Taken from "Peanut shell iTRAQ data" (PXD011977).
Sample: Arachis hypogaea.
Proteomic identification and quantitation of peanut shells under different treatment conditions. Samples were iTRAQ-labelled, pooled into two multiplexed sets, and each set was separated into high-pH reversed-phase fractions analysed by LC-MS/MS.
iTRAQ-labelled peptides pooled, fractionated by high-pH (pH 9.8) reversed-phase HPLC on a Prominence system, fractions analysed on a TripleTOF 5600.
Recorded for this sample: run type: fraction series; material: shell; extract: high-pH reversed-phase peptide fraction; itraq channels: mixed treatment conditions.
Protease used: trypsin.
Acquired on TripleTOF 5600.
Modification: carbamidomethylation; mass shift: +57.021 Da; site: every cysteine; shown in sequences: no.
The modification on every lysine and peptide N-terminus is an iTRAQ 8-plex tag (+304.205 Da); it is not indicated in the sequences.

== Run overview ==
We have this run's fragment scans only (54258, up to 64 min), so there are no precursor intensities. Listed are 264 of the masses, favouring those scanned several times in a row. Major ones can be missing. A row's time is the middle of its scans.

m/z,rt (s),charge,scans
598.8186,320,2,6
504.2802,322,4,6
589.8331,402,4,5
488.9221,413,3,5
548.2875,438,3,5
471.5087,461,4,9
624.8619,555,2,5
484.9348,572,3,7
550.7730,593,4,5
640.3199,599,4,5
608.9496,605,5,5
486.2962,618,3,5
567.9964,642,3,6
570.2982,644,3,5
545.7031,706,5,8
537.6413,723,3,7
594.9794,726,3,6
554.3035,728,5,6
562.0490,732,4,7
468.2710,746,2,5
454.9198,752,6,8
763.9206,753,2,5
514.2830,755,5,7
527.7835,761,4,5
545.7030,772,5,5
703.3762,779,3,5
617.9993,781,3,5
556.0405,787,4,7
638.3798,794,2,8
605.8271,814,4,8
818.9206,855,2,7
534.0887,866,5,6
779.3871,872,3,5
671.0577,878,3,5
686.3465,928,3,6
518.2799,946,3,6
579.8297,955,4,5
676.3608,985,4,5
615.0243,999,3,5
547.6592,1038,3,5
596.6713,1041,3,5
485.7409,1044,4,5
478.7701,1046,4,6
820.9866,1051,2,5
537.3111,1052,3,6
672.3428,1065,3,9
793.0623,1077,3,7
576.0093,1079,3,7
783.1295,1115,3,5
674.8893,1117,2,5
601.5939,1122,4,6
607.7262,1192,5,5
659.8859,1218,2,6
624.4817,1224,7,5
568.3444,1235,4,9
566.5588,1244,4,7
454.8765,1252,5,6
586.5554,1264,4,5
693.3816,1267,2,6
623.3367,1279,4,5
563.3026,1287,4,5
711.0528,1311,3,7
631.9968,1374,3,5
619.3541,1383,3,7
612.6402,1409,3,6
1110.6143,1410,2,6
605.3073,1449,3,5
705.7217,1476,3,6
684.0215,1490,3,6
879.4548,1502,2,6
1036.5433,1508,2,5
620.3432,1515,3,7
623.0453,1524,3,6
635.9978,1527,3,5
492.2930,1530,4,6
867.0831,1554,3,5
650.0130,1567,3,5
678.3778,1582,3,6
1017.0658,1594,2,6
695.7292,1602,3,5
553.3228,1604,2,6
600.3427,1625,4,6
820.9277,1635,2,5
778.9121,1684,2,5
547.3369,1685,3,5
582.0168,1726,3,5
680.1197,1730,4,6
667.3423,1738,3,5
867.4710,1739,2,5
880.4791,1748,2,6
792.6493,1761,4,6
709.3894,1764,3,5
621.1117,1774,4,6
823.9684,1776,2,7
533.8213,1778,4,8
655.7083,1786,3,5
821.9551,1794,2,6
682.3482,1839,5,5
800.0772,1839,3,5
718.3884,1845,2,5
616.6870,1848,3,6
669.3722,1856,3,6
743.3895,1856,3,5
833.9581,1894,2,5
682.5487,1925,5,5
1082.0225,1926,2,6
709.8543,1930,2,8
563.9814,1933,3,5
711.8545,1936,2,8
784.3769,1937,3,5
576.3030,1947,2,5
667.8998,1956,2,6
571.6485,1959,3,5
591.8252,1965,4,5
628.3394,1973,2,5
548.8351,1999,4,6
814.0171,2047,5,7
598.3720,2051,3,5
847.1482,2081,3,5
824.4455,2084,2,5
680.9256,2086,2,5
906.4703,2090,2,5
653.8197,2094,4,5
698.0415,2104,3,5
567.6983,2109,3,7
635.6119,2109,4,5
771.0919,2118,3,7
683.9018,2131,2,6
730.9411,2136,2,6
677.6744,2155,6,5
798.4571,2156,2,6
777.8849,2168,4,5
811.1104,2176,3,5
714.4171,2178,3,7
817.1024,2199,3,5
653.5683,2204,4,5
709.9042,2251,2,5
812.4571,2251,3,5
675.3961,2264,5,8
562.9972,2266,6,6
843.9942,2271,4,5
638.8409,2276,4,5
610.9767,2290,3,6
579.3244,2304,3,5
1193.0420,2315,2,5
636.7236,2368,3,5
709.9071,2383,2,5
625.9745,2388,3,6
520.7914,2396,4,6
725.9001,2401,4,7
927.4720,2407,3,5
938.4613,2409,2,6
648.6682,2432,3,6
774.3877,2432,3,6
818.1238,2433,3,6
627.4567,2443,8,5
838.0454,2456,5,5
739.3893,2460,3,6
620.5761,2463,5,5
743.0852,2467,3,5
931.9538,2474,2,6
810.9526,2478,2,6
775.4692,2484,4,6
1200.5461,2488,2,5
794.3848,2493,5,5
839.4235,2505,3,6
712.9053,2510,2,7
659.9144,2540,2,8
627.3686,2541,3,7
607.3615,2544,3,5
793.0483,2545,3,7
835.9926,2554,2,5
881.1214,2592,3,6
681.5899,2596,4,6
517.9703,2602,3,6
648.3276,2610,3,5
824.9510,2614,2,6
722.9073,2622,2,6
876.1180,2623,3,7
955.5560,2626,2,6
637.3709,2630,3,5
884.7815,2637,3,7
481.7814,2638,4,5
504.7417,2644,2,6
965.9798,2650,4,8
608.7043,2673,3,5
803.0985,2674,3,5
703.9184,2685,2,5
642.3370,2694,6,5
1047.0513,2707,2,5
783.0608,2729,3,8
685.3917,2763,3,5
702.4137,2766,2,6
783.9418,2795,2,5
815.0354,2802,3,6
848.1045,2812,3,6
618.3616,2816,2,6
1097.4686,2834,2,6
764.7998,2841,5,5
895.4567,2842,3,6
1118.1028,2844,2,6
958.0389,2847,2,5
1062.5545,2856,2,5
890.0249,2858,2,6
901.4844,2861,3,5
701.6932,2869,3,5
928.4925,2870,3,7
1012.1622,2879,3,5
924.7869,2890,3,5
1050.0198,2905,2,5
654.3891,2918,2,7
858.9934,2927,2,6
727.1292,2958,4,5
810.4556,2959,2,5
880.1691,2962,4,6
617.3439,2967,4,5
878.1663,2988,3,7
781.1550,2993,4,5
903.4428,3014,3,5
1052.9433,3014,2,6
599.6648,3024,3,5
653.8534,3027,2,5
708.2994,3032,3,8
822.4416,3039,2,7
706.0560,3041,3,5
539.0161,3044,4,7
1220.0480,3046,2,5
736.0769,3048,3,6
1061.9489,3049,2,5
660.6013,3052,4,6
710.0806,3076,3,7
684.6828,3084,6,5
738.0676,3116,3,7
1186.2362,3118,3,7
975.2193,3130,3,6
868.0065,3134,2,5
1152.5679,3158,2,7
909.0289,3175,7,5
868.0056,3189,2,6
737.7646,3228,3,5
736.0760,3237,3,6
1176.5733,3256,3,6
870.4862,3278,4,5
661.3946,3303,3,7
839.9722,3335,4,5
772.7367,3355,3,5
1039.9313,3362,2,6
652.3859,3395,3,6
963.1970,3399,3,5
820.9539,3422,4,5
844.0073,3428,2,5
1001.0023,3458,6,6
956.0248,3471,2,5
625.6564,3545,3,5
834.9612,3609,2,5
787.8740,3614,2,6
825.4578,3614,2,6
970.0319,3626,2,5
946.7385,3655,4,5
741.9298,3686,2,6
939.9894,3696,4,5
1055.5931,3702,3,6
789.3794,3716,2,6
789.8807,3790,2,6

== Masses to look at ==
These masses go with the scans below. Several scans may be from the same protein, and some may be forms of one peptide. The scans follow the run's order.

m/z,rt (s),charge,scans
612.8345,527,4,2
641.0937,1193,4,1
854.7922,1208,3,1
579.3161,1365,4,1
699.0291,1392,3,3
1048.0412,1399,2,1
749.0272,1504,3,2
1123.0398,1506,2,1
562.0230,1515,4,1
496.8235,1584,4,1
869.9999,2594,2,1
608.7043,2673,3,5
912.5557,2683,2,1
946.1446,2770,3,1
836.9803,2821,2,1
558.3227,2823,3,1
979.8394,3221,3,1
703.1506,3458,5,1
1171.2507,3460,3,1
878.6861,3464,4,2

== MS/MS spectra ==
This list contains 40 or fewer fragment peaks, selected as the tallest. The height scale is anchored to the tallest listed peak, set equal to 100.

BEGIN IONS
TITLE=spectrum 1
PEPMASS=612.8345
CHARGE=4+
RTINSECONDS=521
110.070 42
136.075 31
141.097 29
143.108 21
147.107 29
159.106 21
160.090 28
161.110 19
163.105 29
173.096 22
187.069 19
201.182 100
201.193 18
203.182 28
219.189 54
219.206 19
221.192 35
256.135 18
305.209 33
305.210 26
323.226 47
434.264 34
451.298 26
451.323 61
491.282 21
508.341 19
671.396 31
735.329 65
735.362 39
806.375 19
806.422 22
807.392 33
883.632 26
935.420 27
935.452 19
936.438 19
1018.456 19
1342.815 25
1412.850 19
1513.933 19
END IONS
Proposed peptide: EGEDAETATEEVKK
Assignment confidence: very likely, 90%
Lower-ranked matches: none found
Source protein: 40S ribosomal protein S8 (Ahy_A01g004643, A0A445EWS2)
Ions assigned: b1 at 434.264; y1 at 451.323; b2 at 491.282; b4 at 735.362; b5 at 806.375; y2 at 883.632; b6 at 935.420; b7-18 at 1018.456; y7 at 1412.850; y8 at 1513.933

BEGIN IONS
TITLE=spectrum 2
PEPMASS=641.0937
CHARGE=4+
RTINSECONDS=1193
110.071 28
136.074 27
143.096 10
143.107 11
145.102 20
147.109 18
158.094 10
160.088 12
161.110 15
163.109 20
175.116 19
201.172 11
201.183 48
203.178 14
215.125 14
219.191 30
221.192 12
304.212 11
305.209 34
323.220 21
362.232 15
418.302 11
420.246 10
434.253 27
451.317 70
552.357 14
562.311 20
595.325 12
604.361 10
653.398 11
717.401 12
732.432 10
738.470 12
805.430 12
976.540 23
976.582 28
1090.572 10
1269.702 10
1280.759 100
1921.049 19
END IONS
Proposed peptide: EQLSSDGYVQSDPISVTK
Assignment confidence: very likely, 90%
Lower-ranked matches: none found
Source protein: Uncharacterized protein (Ahy_A07g031573, A0A445C4D0)
Ions assigned: imm Y at 136.074; whole tag at 305.209; b1 at 434.253; y1 at 451.317; y2 at 552.357; b2 at 562.311; y4 at 738.470

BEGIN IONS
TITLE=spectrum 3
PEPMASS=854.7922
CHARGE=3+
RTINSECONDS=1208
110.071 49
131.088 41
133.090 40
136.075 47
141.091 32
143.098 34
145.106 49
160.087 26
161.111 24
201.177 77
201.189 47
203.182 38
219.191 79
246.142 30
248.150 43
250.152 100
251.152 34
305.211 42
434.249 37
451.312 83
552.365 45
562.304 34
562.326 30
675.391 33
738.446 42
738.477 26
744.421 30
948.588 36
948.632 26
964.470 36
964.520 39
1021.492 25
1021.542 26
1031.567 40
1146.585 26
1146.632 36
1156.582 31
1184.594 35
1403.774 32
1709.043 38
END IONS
Proposed peptide: EQLSSDGYVQSDPISVTK with an M+1 precursor
Assignment confidence: near certain, 98%
Lower-ranked matches: none found
Source protein: Uncharacterized protein (Ahy_A07g031573, A0A445C4D0)
Ions assigned: imm Y at 136.075; whole tag at 305.211; b1 at 434.249; y1 at 451.312; y2 at 552.365; b2 at 562.304; b3 at 675.391; y4 at 738.446; b4-18 at 744.421; y6 at 948.588; b6 at 964.470; b7 at 1021.492

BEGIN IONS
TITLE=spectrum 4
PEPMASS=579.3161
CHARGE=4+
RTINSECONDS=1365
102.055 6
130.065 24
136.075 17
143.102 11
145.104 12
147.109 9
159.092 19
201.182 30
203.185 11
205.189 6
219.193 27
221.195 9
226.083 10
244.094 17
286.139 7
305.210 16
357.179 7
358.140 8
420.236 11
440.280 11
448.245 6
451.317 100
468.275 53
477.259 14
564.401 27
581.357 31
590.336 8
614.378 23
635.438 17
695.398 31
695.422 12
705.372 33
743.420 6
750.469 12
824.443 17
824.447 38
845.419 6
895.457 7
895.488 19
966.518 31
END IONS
Proposed peptide: YLNEAALGDANQDAIK
Assignment confidence: near certain, 99%
Lower-ranked matches: none found
Source protein: a variant or close relative of Ribulose bisphosphate carboxylase/oxygenase activase, chloroplastic (Ahy_A03g011375, A0A445DQJ5)
Ions assigned: imm E at 102.055; imm Y at 136.075; internal-NE-18 at 226.083; internal-NE at 244.094; internal-LGD at 286.139; whole tag at 305.210; internal-LNE at 357.179; a1 at 440.280; y1 at 451.317; b1 at 468.275; y2 at 564.401; b2 at 581.357; y3 at 635.438; b3 at 695.398; y4 at 750.469; b4 at 824.447; b5 at 895.488; b6 at 966.518

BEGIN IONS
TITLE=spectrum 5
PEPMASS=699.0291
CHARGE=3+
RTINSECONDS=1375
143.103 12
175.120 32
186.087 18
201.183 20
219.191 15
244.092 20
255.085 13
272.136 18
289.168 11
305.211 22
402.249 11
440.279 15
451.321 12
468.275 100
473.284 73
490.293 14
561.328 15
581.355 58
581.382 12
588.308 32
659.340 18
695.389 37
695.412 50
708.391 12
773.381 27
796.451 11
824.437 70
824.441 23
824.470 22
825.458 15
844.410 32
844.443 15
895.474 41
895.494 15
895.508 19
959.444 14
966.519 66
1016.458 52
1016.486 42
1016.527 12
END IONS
Proposed peptide: YLNEAALGDANADAINR
Assignment confidence: near certain, 99%
Lower-ranked matches: none found
Source protein: Ribulose bisphosphate carboxylase/oxygenase activase, chloroplastic (Ahy_A03g011375, A0A445DQJ5)
Ions assigned: y1 at 175.120; internal-AN at 186.087; internal-NE at 244.092; y2-17 at 272.136; whole tag at 305.211; y3 at 402.249; a1 at 440.279; b1 at 468.275; y4 at 473.284; b2 at 581.355; y5 at 588.308; y6 at 659.340; b3 at 695.412; y7 at 773.381; a4 at 796.451; b4 at 824.441; y8 at 844.443; b5 at 895.474; y9 at 959.444; b6 at 966.519; y10 at 1016.486

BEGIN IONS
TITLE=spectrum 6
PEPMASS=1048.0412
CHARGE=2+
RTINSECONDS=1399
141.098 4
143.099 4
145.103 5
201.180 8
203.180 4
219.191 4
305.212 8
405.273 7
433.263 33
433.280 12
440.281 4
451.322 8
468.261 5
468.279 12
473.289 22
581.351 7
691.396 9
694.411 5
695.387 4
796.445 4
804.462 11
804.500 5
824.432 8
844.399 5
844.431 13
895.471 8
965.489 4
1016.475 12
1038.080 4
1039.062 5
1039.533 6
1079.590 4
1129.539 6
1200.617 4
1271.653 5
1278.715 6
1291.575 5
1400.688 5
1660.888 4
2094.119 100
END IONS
The same neutral mass as scan 5, in a different charge state and at about the same time. Shared peaks include that scan's b1, b2, b4, b5, y4, y8 and y10.
Proposed peptide: YLNEAALGDANADAINR
Assignment confidence: near certain, 99%
Lower-ranked matches: none found
Source protein: Ribulose bisphosphate carboxylase/oxygenase activase, chloroplastic (Ahy_A03g011375, A0A445DQJ5)
Ions assigned: whole tag at 305.212; a1 at 440.281; b1 at 468.279; y4 at 473.289; b2 at 581.351; b4 at 824.432; y8 at 844.431; b5 at 895.471; y10 at 1016.475; precursor-17^2+ at 1039.533; b7 at 1079.590; y11 at 1129.539; y12 at 1200.617; y13 at 1271.653; y14 at 1400.688

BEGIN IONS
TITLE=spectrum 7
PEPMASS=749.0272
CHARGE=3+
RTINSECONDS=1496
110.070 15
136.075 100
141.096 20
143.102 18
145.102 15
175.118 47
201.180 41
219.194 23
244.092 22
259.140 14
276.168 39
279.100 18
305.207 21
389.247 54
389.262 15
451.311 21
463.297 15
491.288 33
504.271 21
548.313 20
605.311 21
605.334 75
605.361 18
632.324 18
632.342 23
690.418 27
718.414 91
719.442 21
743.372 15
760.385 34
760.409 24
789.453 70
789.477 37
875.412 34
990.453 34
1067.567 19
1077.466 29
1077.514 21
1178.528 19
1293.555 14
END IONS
Proposed peptide: WGGLAYDTSDDQQDITR
Assignment confidence: near certain, 99%
Lower-ranked matches: none found
Source protein: a variant or close relative of Ribulose bisphosphate carboxylase/oxygenase activase, chloroplastic (Ahy_A03g011375, A0A445DQJ5)
Ions assigned: imm Y at 136.075; y1 at 175.118; internal-DQ at 244.092; y2-17 at 259.140; y2 at 276.168; y3 at 389.247; a1 at 463.297; b1 at 491.288; y4 at 504.271; b2 at 548.313; b3 at 605.334; y5 at 632.342; a4 at 690.418; b4 at 718.414; y6-17 at 743.372; y6 at 760.385; b5 at 789.453; y7 at 875.412; y8 at 990.453; b7 at 1067.567; y9 at 1077.466; y10 at 1178.528; y11 at 1293.555

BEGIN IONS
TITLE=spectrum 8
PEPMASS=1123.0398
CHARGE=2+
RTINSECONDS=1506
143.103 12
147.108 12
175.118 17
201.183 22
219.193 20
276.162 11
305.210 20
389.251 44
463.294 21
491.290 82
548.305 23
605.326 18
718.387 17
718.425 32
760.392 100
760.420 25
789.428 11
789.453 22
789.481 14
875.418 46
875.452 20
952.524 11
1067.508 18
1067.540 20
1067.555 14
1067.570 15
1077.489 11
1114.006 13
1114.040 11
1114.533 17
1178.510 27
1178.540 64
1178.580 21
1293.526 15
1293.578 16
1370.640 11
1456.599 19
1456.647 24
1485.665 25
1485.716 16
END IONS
The same neutral mass as scan 7, at another charge and at about the same time. Shared peaks include scan 7's y1, y2, y3, y6, y7, y9, y10 and y11.
Proposed peptide: WGGLAYDTSDDQQDITR
Assignment confidence: near certain, 99%
Lower-ranked matches: none found
Source protein: a variant or close relative of Ribulose bisphosphate carboxylase/oxygenase activase, chloroplastic (Ahy_A03g011375, A0A445DQJ5)
Ions assigned: y1 at 175.118; y2 at 276.162; whole tag at 305.210; y3 at 389.251; a1 at 463.294; b1 at 491.290; b2 at 548.305; b3 at 605.326; b4 at 718.425; y6 at 760.392; b5 at 789.453; y7 at 875.418; b6 at 952.524; b7 at 1067.540; y9 at 1077.489; precursor-18^2+ at 1114.040; precursor-17^2+ at 1114.533; y10 at 1178.540; y11 at 1293.578; b10 at 1370.640; y12 at 1456.599; b11 at 1485.665

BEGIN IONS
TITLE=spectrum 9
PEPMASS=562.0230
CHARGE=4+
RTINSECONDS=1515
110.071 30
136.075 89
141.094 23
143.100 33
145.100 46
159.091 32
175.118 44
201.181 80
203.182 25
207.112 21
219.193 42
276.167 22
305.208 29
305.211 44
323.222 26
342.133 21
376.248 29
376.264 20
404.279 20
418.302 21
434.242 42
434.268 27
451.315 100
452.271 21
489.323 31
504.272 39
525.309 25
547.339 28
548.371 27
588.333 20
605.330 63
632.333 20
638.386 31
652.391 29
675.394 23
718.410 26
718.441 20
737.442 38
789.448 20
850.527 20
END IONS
The same neutral mass as scan 8, in a different charge state and at about the same time. The peaks in common include that scan's b3, b4, b5, y1 and y2.
Proposed peptide: WGGLAYDTSDDQQDITR
Assignment confidence: very likely, 90%
Lower-ranked matches: none found
Source protein: a variant or close relative of Ribulose bisphosphate carboxylase/oxygenase activase, chloroplastic (Ahy_A03g011375, A0A445DQJ5)
Ions assigned: imm Y at 136.075; imm W at 159.091; y1 at 175.118; y2 at 276.167; whole tag at 305.211; y4 at 504.272; b3 at 605.330; y5 at 632.333; b4 at 718.410; b5 at 789.448

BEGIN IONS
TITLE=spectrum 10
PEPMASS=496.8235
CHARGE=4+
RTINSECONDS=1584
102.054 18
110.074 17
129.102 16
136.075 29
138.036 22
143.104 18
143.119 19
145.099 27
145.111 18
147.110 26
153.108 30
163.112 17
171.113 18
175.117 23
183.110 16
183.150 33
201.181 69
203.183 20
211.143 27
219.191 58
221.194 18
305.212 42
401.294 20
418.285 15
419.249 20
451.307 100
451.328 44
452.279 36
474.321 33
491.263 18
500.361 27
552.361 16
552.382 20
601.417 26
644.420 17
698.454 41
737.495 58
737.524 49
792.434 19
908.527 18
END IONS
Proposed peptide: KPLPLEPTVLLR
Assignment confidence: near certain, 99%
Lower-ranked matches: none found
Source protein: Purple acid phosphatase (Ahy_A08g040208, A0A445BYH7)
Ions assigned: imm E at 102.054; y1 at 175.117; whole tag at 305.212; y3 at 401.294; b3^2+ at 474.321; y4 at 500.361; y6 at 698.454; b1 at 737.524

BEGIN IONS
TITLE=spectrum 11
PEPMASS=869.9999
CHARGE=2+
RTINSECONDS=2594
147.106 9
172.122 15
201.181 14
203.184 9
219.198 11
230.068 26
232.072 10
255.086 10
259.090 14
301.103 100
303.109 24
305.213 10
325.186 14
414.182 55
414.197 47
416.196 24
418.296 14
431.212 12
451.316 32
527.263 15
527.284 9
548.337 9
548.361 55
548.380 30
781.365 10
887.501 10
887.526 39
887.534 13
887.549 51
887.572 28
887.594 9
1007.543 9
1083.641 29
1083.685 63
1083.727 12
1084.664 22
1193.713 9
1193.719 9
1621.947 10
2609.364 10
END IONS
Proposed peptide: unidentified

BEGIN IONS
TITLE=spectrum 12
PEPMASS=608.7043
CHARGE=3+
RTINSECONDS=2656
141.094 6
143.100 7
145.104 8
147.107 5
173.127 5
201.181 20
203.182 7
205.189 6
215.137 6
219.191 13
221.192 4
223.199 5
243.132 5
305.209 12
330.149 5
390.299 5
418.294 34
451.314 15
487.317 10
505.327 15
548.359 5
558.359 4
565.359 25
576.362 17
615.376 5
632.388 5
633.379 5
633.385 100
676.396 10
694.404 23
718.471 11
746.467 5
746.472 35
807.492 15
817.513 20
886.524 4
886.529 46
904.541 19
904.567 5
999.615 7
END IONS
Proposed peptide: LSAGIASILENK
Assignment confidence: near certain, 99%
Lower-ranked matches: none found
Source protein: Macrophage migration inhibitory factor (Ahy_B02g061365, A0A445AL00)
Ions assigned: internal-LE-28 at 215.137; internal-LE at 243.132; whole tag at 305.209; a1 at 390.299; b1 at 418.294; y1 at 451.314; b2-18 at 487.317; b2 at 505.327; b3-18 at 558.359; y2 at 565.359; b3 at 576.362; b4-18 at 615.376; b4 at 633.385; y3-18 at 676.396; y3 at 694.404; a5 at 718.471; b5 at 746.472; y4 at 807.492; b6 at 817.513; b7-18 at 886.529; b7 at 904.541; b8-18 at 999.615

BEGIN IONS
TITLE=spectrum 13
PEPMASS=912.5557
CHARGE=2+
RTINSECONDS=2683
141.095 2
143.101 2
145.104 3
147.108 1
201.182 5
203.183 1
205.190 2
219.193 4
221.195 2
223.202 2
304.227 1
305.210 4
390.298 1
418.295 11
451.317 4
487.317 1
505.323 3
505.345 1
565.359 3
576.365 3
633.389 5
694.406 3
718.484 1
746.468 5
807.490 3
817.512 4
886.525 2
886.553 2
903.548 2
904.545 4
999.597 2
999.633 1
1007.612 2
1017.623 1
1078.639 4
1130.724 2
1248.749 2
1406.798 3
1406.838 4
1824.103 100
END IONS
The same neutral mass as scan 12, at another charge and at about the same time. Recurring here: that scan's b4, b5, b6, b7, y1, y2, y3 and y4.
Proposed peptide: LSAGIASILENK
Assignment confidence: near certain, 99%
Lower-ranked matches: none found
Source protein: Macrophage migration inhibitory factor (Ahy_B02g061365, A0A445AL00)
Ions assigned: whole tag at 305.210; a1 at 390.298; b1 at 418.295; y1 at 451.317; b2-18 at 487.317; b2 at 505.323; y2 at 565.359; b3 at 576.365; b4 at 633.389; y3 at 694.406; b5 at 746.468; y4 at 807.490; b6 at 817.512; b7-18 at 886.525; precursor-18^2+ at 903.548; b7 at 904.545; b8-18 at 999.597; y6 at 1007.612; b8 at 1017.623; y7 at 1078.639; b9 at 1130.724; y9 at 1248.749; y11 at 1406.798; precursor at 1824.103

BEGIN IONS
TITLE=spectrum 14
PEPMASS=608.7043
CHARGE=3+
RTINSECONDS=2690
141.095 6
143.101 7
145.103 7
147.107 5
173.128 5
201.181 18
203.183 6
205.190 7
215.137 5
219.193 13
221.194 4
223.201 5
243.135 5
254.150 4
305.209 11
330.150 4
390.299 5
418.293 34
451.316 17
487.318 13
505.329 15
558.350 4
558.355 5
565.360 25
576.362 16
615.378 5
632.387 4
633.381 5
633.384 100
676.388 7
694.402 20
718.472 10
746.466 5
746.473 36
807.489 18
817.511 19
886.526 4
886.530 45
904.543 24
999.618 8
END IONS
The same precursor as scan 12. Shared peaks include scan 12's b4, b5, b6, b7, y1, y2, y3 and y4.
Proposed peptide: LSAGIASILENK
Assignment confidence: near certain, 99%
Lower-ranked matches: none found
Source protein: Macrophage migration inhibitory factor (Ahy_B02g061365, A0A445AL00)
Ions assigned: internal-LE-28 at 215.137; internal-LE at 243.135; a1 at 390.299; b1 at 418.293; y1 at 451.316; b2-18 at 487.318; b2 at 505.329; b3-18 at 558.355; y2 at 565.360; b3 at 576.362; b4-18 at 615.378; b4 at 633.384; y3-18 at 676.388; y3 at 694.402; a5 at 718.472; b5 at 746.473; y4 at 807.489; b6 at 817.511; b7-18 at 886.530; b7 at 904.543; b8-18 at 999.618

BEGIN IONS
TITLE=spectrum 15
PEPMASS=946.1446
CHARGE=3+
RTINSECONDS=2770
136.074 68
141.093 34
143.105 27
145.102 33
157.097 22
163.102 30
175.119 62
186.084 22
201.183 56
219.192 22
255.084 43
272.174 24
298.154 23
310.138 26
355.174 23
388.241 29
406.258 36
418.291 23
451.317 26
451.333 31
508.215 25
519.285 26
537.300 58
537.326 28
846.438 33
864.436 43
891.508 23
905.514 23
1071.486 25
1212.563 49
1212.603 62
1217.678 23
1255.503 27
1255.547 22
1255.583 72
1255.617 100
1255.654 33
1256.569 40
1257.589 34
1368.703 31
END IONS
Proposed peptide: TMPETYQGVGLVPSGVMYISMDR with an M+1 precursor
Assignment confidence: very likely, 90%
Lower-ranked matches: none found
Source protein: Uncharacterized protein (Ahy_A07g031573, A0A445C4D0)
Ions assigned: imm Y at 136.074; y1 at 175.119; b1 at 406.258; y4 at 508.215; b2-18 at 519.285; b2 at 537.300; b5-18 at 846.438; b5 at 864.436; y9 at 1071.486; b8 at 1212.603; y11 at 1255.583; b10 at 1368.703

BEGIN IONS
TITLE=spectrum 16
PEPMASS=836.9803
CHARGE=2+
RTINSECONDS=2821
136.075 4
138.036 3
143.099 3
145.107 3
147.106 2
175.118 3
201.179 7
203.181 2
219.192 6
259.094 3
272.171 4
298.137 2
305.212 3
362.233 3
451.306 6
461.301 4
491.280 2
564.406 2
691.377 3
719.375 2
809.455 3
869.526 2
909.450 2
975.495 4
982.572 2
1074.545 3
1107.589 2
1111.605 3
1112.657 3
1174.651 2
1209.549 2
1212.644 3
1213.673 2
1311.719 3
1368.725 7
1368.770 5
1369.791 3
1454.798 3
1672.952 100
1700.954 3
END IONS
Proposed peptide: GVTELVEAALNPR
Assignment confidence: very likely, 90%
Lower-ranked matches: none found
Source protein: Uncharacterized protein (Ahy_B05g079200, A0A444Z977)
Ions assigned: y1 at 175.118; y2 at 272.171; whole tag at 305.212; b1 at 362.233; b2 at 461.301; b4 at 691.377; y9 at 982.572; y10 at 1111.605; b9 at 1174.651; y11 at 1212.644; y12 at 1311.719; precursor at 1672.952

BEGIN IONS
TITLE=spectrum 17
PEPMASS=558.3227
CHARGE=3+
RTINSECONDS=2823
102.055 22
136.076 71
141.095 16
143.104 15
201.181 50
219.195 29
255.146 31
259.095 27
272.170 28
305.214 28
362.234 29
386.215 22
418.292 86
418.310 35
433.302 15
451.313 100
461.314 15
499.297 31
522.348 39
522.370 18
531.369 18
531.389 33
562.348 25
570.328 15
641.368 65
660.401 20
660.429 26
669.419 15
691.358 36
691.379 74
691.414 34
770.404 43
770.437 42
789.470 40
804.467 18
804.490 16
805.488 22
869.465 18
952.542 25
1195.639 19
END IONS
The same neutral mass as scan 16, at another charge and at about the same time. Shared peaks include scan 16's b1, b4 and y2.
Proposed peptide: GVTELVEAALNPR
Assignment confidence: near certain, 99%
Lower-ranked matches: none found
Source protein: Uncharacterized protein (Ahy_B05g079200, A0A444Z977)
Ions assigned: imm E at 102.055; y2-17 at 255.146; y2 at 272.170; b1 at 362.234; y3 at 386.215; a2 at 433.302; y4 at 499.297; b3 at 562.348; y5 at 570.328; y6 at 641.368; b4 at 691.379; y7 at 770.404; b5 at 804.467; y8 at 869.465; y11-17 at 1195.639

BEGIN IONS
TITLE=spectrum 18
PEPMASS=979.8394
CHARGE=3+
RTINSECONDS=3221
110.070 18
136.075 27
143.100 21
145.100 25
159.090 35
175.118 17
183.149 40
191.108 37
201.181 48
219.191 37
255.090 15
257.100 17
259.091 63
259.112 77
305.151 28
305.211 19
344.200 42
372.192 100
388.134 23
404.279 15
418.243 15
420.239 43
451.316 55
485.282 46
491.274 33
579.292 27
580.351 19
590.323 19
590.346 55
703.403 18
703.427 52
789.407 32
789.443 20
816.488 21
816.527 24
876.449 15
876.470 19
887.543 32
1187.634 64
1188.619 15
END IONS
Proposed peptide: DAVLLASQDMSEWPTLSPLPSYGR
Assignment confidence: very likely, 90%
Lower-ranked matches: none found
Source protein: Rhamnogalacturonase A/B/Epimerase-like pectate lyase domain-containing protein (Ahy_A04g018112, A0A445DCW4)
Ions assigned: imm Y at 136.075; imm W at 159.090; y1 at 175.118; whole tag at 305.211; b1 at 420.239; b2 at 491.274; y5 at 579.292; b3 at 590.346; b4 at 703.427; b5 at 816.527; y8 at 876.449; b6 at 887.543; y11 at 1187.634

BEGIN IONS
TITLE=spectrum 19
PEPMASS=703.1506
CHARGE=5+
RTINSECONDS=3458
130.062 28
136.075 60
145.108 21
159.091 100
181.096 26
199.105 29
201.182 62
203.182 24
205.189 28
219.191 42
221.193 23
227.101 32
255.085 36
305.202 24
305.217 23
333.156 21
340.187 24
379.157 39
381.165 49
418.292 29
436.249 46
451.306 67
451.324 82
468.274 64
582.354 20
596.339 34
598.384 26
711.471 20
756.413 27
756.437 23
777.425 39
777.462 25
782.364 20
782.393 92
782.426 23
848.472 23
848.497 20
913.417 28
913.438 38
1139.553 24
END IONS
Proposed peptide: YQADMPEWESEGGIGQFLWQVSSMK
Assignment confidence: very likely, 90%
Lower-ranked matches: none found
Source protein: Kynurenine formamidase (DS421_19g672790, A0A6B9VGW6)
Ions assigned: imm Y at 136.075; imm W at 159.091; internal-GQF at 333.156; y1 at 451.324; b1 at 468.274; y2 at 582.354; b2 at 596.339; y4 at 756.413; b4 at 782.393; b5 at 913.438; b7 at 1139.553

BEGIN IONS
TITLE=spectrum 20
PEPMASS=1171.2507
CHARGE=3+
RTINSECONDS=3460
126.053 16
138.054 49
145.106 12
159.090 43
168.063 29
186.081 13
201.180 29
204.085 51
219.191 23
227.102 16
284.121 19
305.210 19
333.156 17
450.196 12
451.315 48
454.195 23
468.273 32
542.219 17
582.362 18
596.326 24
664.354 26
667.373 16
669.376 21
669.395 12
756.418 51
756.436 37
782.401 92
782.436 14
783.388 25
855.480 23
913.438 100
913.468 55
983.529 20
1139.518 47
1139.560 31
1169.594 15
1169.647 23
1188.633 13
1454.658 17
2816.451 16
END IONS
The same neutral mass as scan 19, at another charge and at about the same time. The peaks in common include that scan's b1, b2, b4, b5, y1, y2 and y4.
Proposed peptide: YQADMPEWESEGGIGQFLWQVSSMK
Assignment confidence: very likely, 90%
Lower-ranked matches: none found
Source protein: Kynurenine formamidase (DS421_19g672790, A0A6B9VGW6)
Ions assigned: imm W at 159.090; internal-PE at 227.102; whole tag at 305.210; internal-GQF at 333.156; y1 at 451.315; b1 at 468.273; y2 at 582.362; b2 at 596.326; b3 at 667.373; y3 at 669.395; y4 at 756.418; b4 at 782.401; y5 at 855.480; b5 at 913.438; b7 at 1139.518; y7 at 1169.647; b9 at 1454.658

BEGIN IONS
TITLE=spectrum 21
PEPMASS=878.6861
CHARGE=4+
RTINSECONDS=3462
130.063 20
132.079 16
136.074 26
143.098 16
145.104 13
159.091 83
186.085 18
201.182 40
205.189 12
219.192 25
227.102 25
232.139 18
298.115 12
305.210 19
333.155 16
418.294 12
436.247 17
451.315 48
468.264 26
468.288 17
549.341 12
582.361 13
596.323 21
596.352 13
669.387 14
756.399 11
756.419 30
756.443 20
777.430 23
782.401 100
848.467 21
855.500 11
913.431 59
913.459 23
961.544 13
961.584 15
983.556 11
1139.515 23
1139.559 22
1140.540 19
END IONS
The same neutral mass as scan 19, at another charge and at about the same time. Recurring here: scan 19's b4, b5, y1, y2 and y4.
Proposed peptide: YQADMPEWESEGGIGQFLWQVSSMK
Assignment confidence: very likely, 90%
Lower-ranked matches: none found
Source protein: Kynurenine formamidase (DS421_19g672790, A0A6B9VGW6)
Ions assigned: imm Y at 136.074; imm W at 159.091; internal-GQ at 186.085; internal-PE at 227.102; whole tag at 305.210; internal-GQF at 333.155; y1 at 451.315; y2 at 582.361; b2 at 596.323; y3 at 669.387; y4 at 756.419; b4 at 782.401; y5 at 855.500; b5 at 913.431; y6 at 983.556; b7 at 1139.515

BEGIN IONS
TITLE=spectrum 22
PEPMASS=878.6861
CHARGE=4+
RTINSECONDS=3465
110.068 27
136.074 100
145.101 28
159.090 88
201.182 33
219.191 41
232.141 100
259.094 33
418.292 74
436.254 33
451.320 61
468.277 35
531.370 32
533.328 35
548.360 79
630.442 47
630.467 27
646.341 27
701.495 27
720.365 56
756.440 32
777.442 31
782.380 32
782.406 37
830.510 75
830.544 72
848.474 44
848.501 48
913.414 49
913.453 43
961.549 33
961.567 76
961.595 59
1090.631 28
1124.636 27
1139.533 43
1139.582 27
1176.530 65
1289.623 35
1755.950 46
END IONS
Same precursor as scan 21 and at about the same time. Shared peaks include that scan's b4, b7 and y1.
Proposed peptide: YQADMPEWESEGGIGQFLWQVSSMK
Assignment confidence: toss-up, 60%
Lower-ranked matches: none found
Source protein: Kynurenine formamidase (DS421_19g672790, A0A6B9VGW6), if the peptide is right
Ions assigned: imm Y at 136.074; imm W at 159.090; y1 at 451.320; b1 at 468.277; b4 at 782.406; b5 at 913.453; b7 at 1139.533

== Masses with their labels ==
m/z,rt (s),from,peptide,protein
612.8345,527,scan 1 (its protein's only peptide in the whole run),EGEDAETATEEVKK,40S ribosomal protein S8 (A0A445EWS2) (rests on one peptide)
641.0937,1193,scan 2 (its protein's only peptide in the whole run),EQLSSDGYVQSDPISVTK,Uncharacterized protein (A0A445C4D0) (rests on one peptide)
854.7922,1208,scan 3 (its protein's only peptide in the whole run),EQLSSDGYVQSDPISVTK with an M+1 precursor,Uncharacterized protein (A0A445C4D0) (rests on one peptide)
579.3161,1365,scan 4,YLNEAALGDANQDAIK,"a variant or close relative of Ribulose bisphosphate carboxylase/oxygenase activase, chloroplastic (A0A445DQJ5)"
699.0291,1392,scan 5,YLNEAALGDANADAINR,"Ribulose bisphosphate carboxylase/oxygenase activase, chloroplastic (A0A445DQJ5)"
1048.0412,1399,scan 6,YLNEAALGDANADAINR,"Ribulose bisphosphate carboxylase/oxygenase activase, chloroplastic (A0A445DQJ5)"
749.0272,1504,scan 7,WGGLAYDTSDDQQDITR,"a variant or close relative of Ribulose bisphosphate carboxylase/oxygenase activase, chloroplastic (A0A445DQJ5)"
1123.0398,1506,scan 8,WGGLAYDTSDDQQDITR,"a variant or close relative of Ribulose bisphosphate carboxylase/oxygenase activase, chloroplastic (A0A445DQJ5)"
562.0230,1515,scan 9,WGGLAYDTSDDQQDITR,"a variant or close relative of Ribulose bisphosphate carboxylase/oxygenase activase, chloroplastic (A0A445DQJ5)"
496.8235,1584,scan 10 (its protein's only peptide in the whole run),KPLPLEPTVLLR,Purple acid phosphatase (A0A445BYH7) (rests on one peptide)
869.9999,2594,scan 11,unlabelled,-
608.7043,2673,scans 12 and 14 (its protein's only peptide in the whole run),LSAGIASILENK,Macrophage migration inhibitory factor (A0A445AL00) (rests on one peptide)
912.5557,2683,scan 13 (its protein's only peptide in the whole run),LSAGIASILENK,Macrophage migration inhibitory factor (A0A445AL00) (rests on one peptide)
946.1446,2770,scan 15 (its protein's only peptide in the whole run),TMPETYQGVGLVPSGVMYISMDR with an M+1 precursor,Uncharacterized protein (A0A445C4D0) (rests on one peptide)
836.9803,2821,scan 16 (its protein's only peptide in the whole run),GVTELVEAALNPR,Uncharacterized protein (A0A444Z977) (rests on one peptide)
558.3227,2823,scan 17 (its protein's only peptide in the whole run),GVTELVEAALNPR,Uncharacterized protein (A0A444Z977) (rests on one peptide)
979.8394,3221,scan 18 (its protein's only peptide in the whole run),DAVLLASQDMSEWPTLSPLPSYGR,Rhamnogalacturonase A/B/Epimerase-like pectate lyase domain-containing protein (A0A445DCW4) (rests on one peptide)
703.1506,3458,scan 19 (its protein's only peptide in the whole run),YQADMPEWESEGGIGQFLWQVSSMK,Kynurenine formamidase (A0A6B9VGW6) (rests on one peptide)
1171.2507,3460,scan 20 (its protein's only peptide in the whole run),YQADMPEWESEGGIGQFLWQVSSMK,Kynurenine formamidase (A0A6B9VGW6) (rests on one peptide)
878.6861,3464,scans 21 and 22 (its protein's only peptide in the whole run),YQADMPEWESEGGIGQFLWQVSSMK,Kynurenine formamidase (A0A6B9VGW6) (rests on one peptide)

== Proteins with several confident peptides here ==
- Scans 2, 3 and 15: 2 peptides of Uncharacterized protein (Ahy_A07g031573, A0A445C4D0). These scans cover residues 207-229 and 452-469 of its 473 residues.
- Scans 4, 5, 6, 7, 8 and 9: 3 peptides of Ribulose bisphosphate carboxylase/oxygenase activase, chloroplastic (Ahy_A03g011375, A0A445DQJ5) or of its close relatives.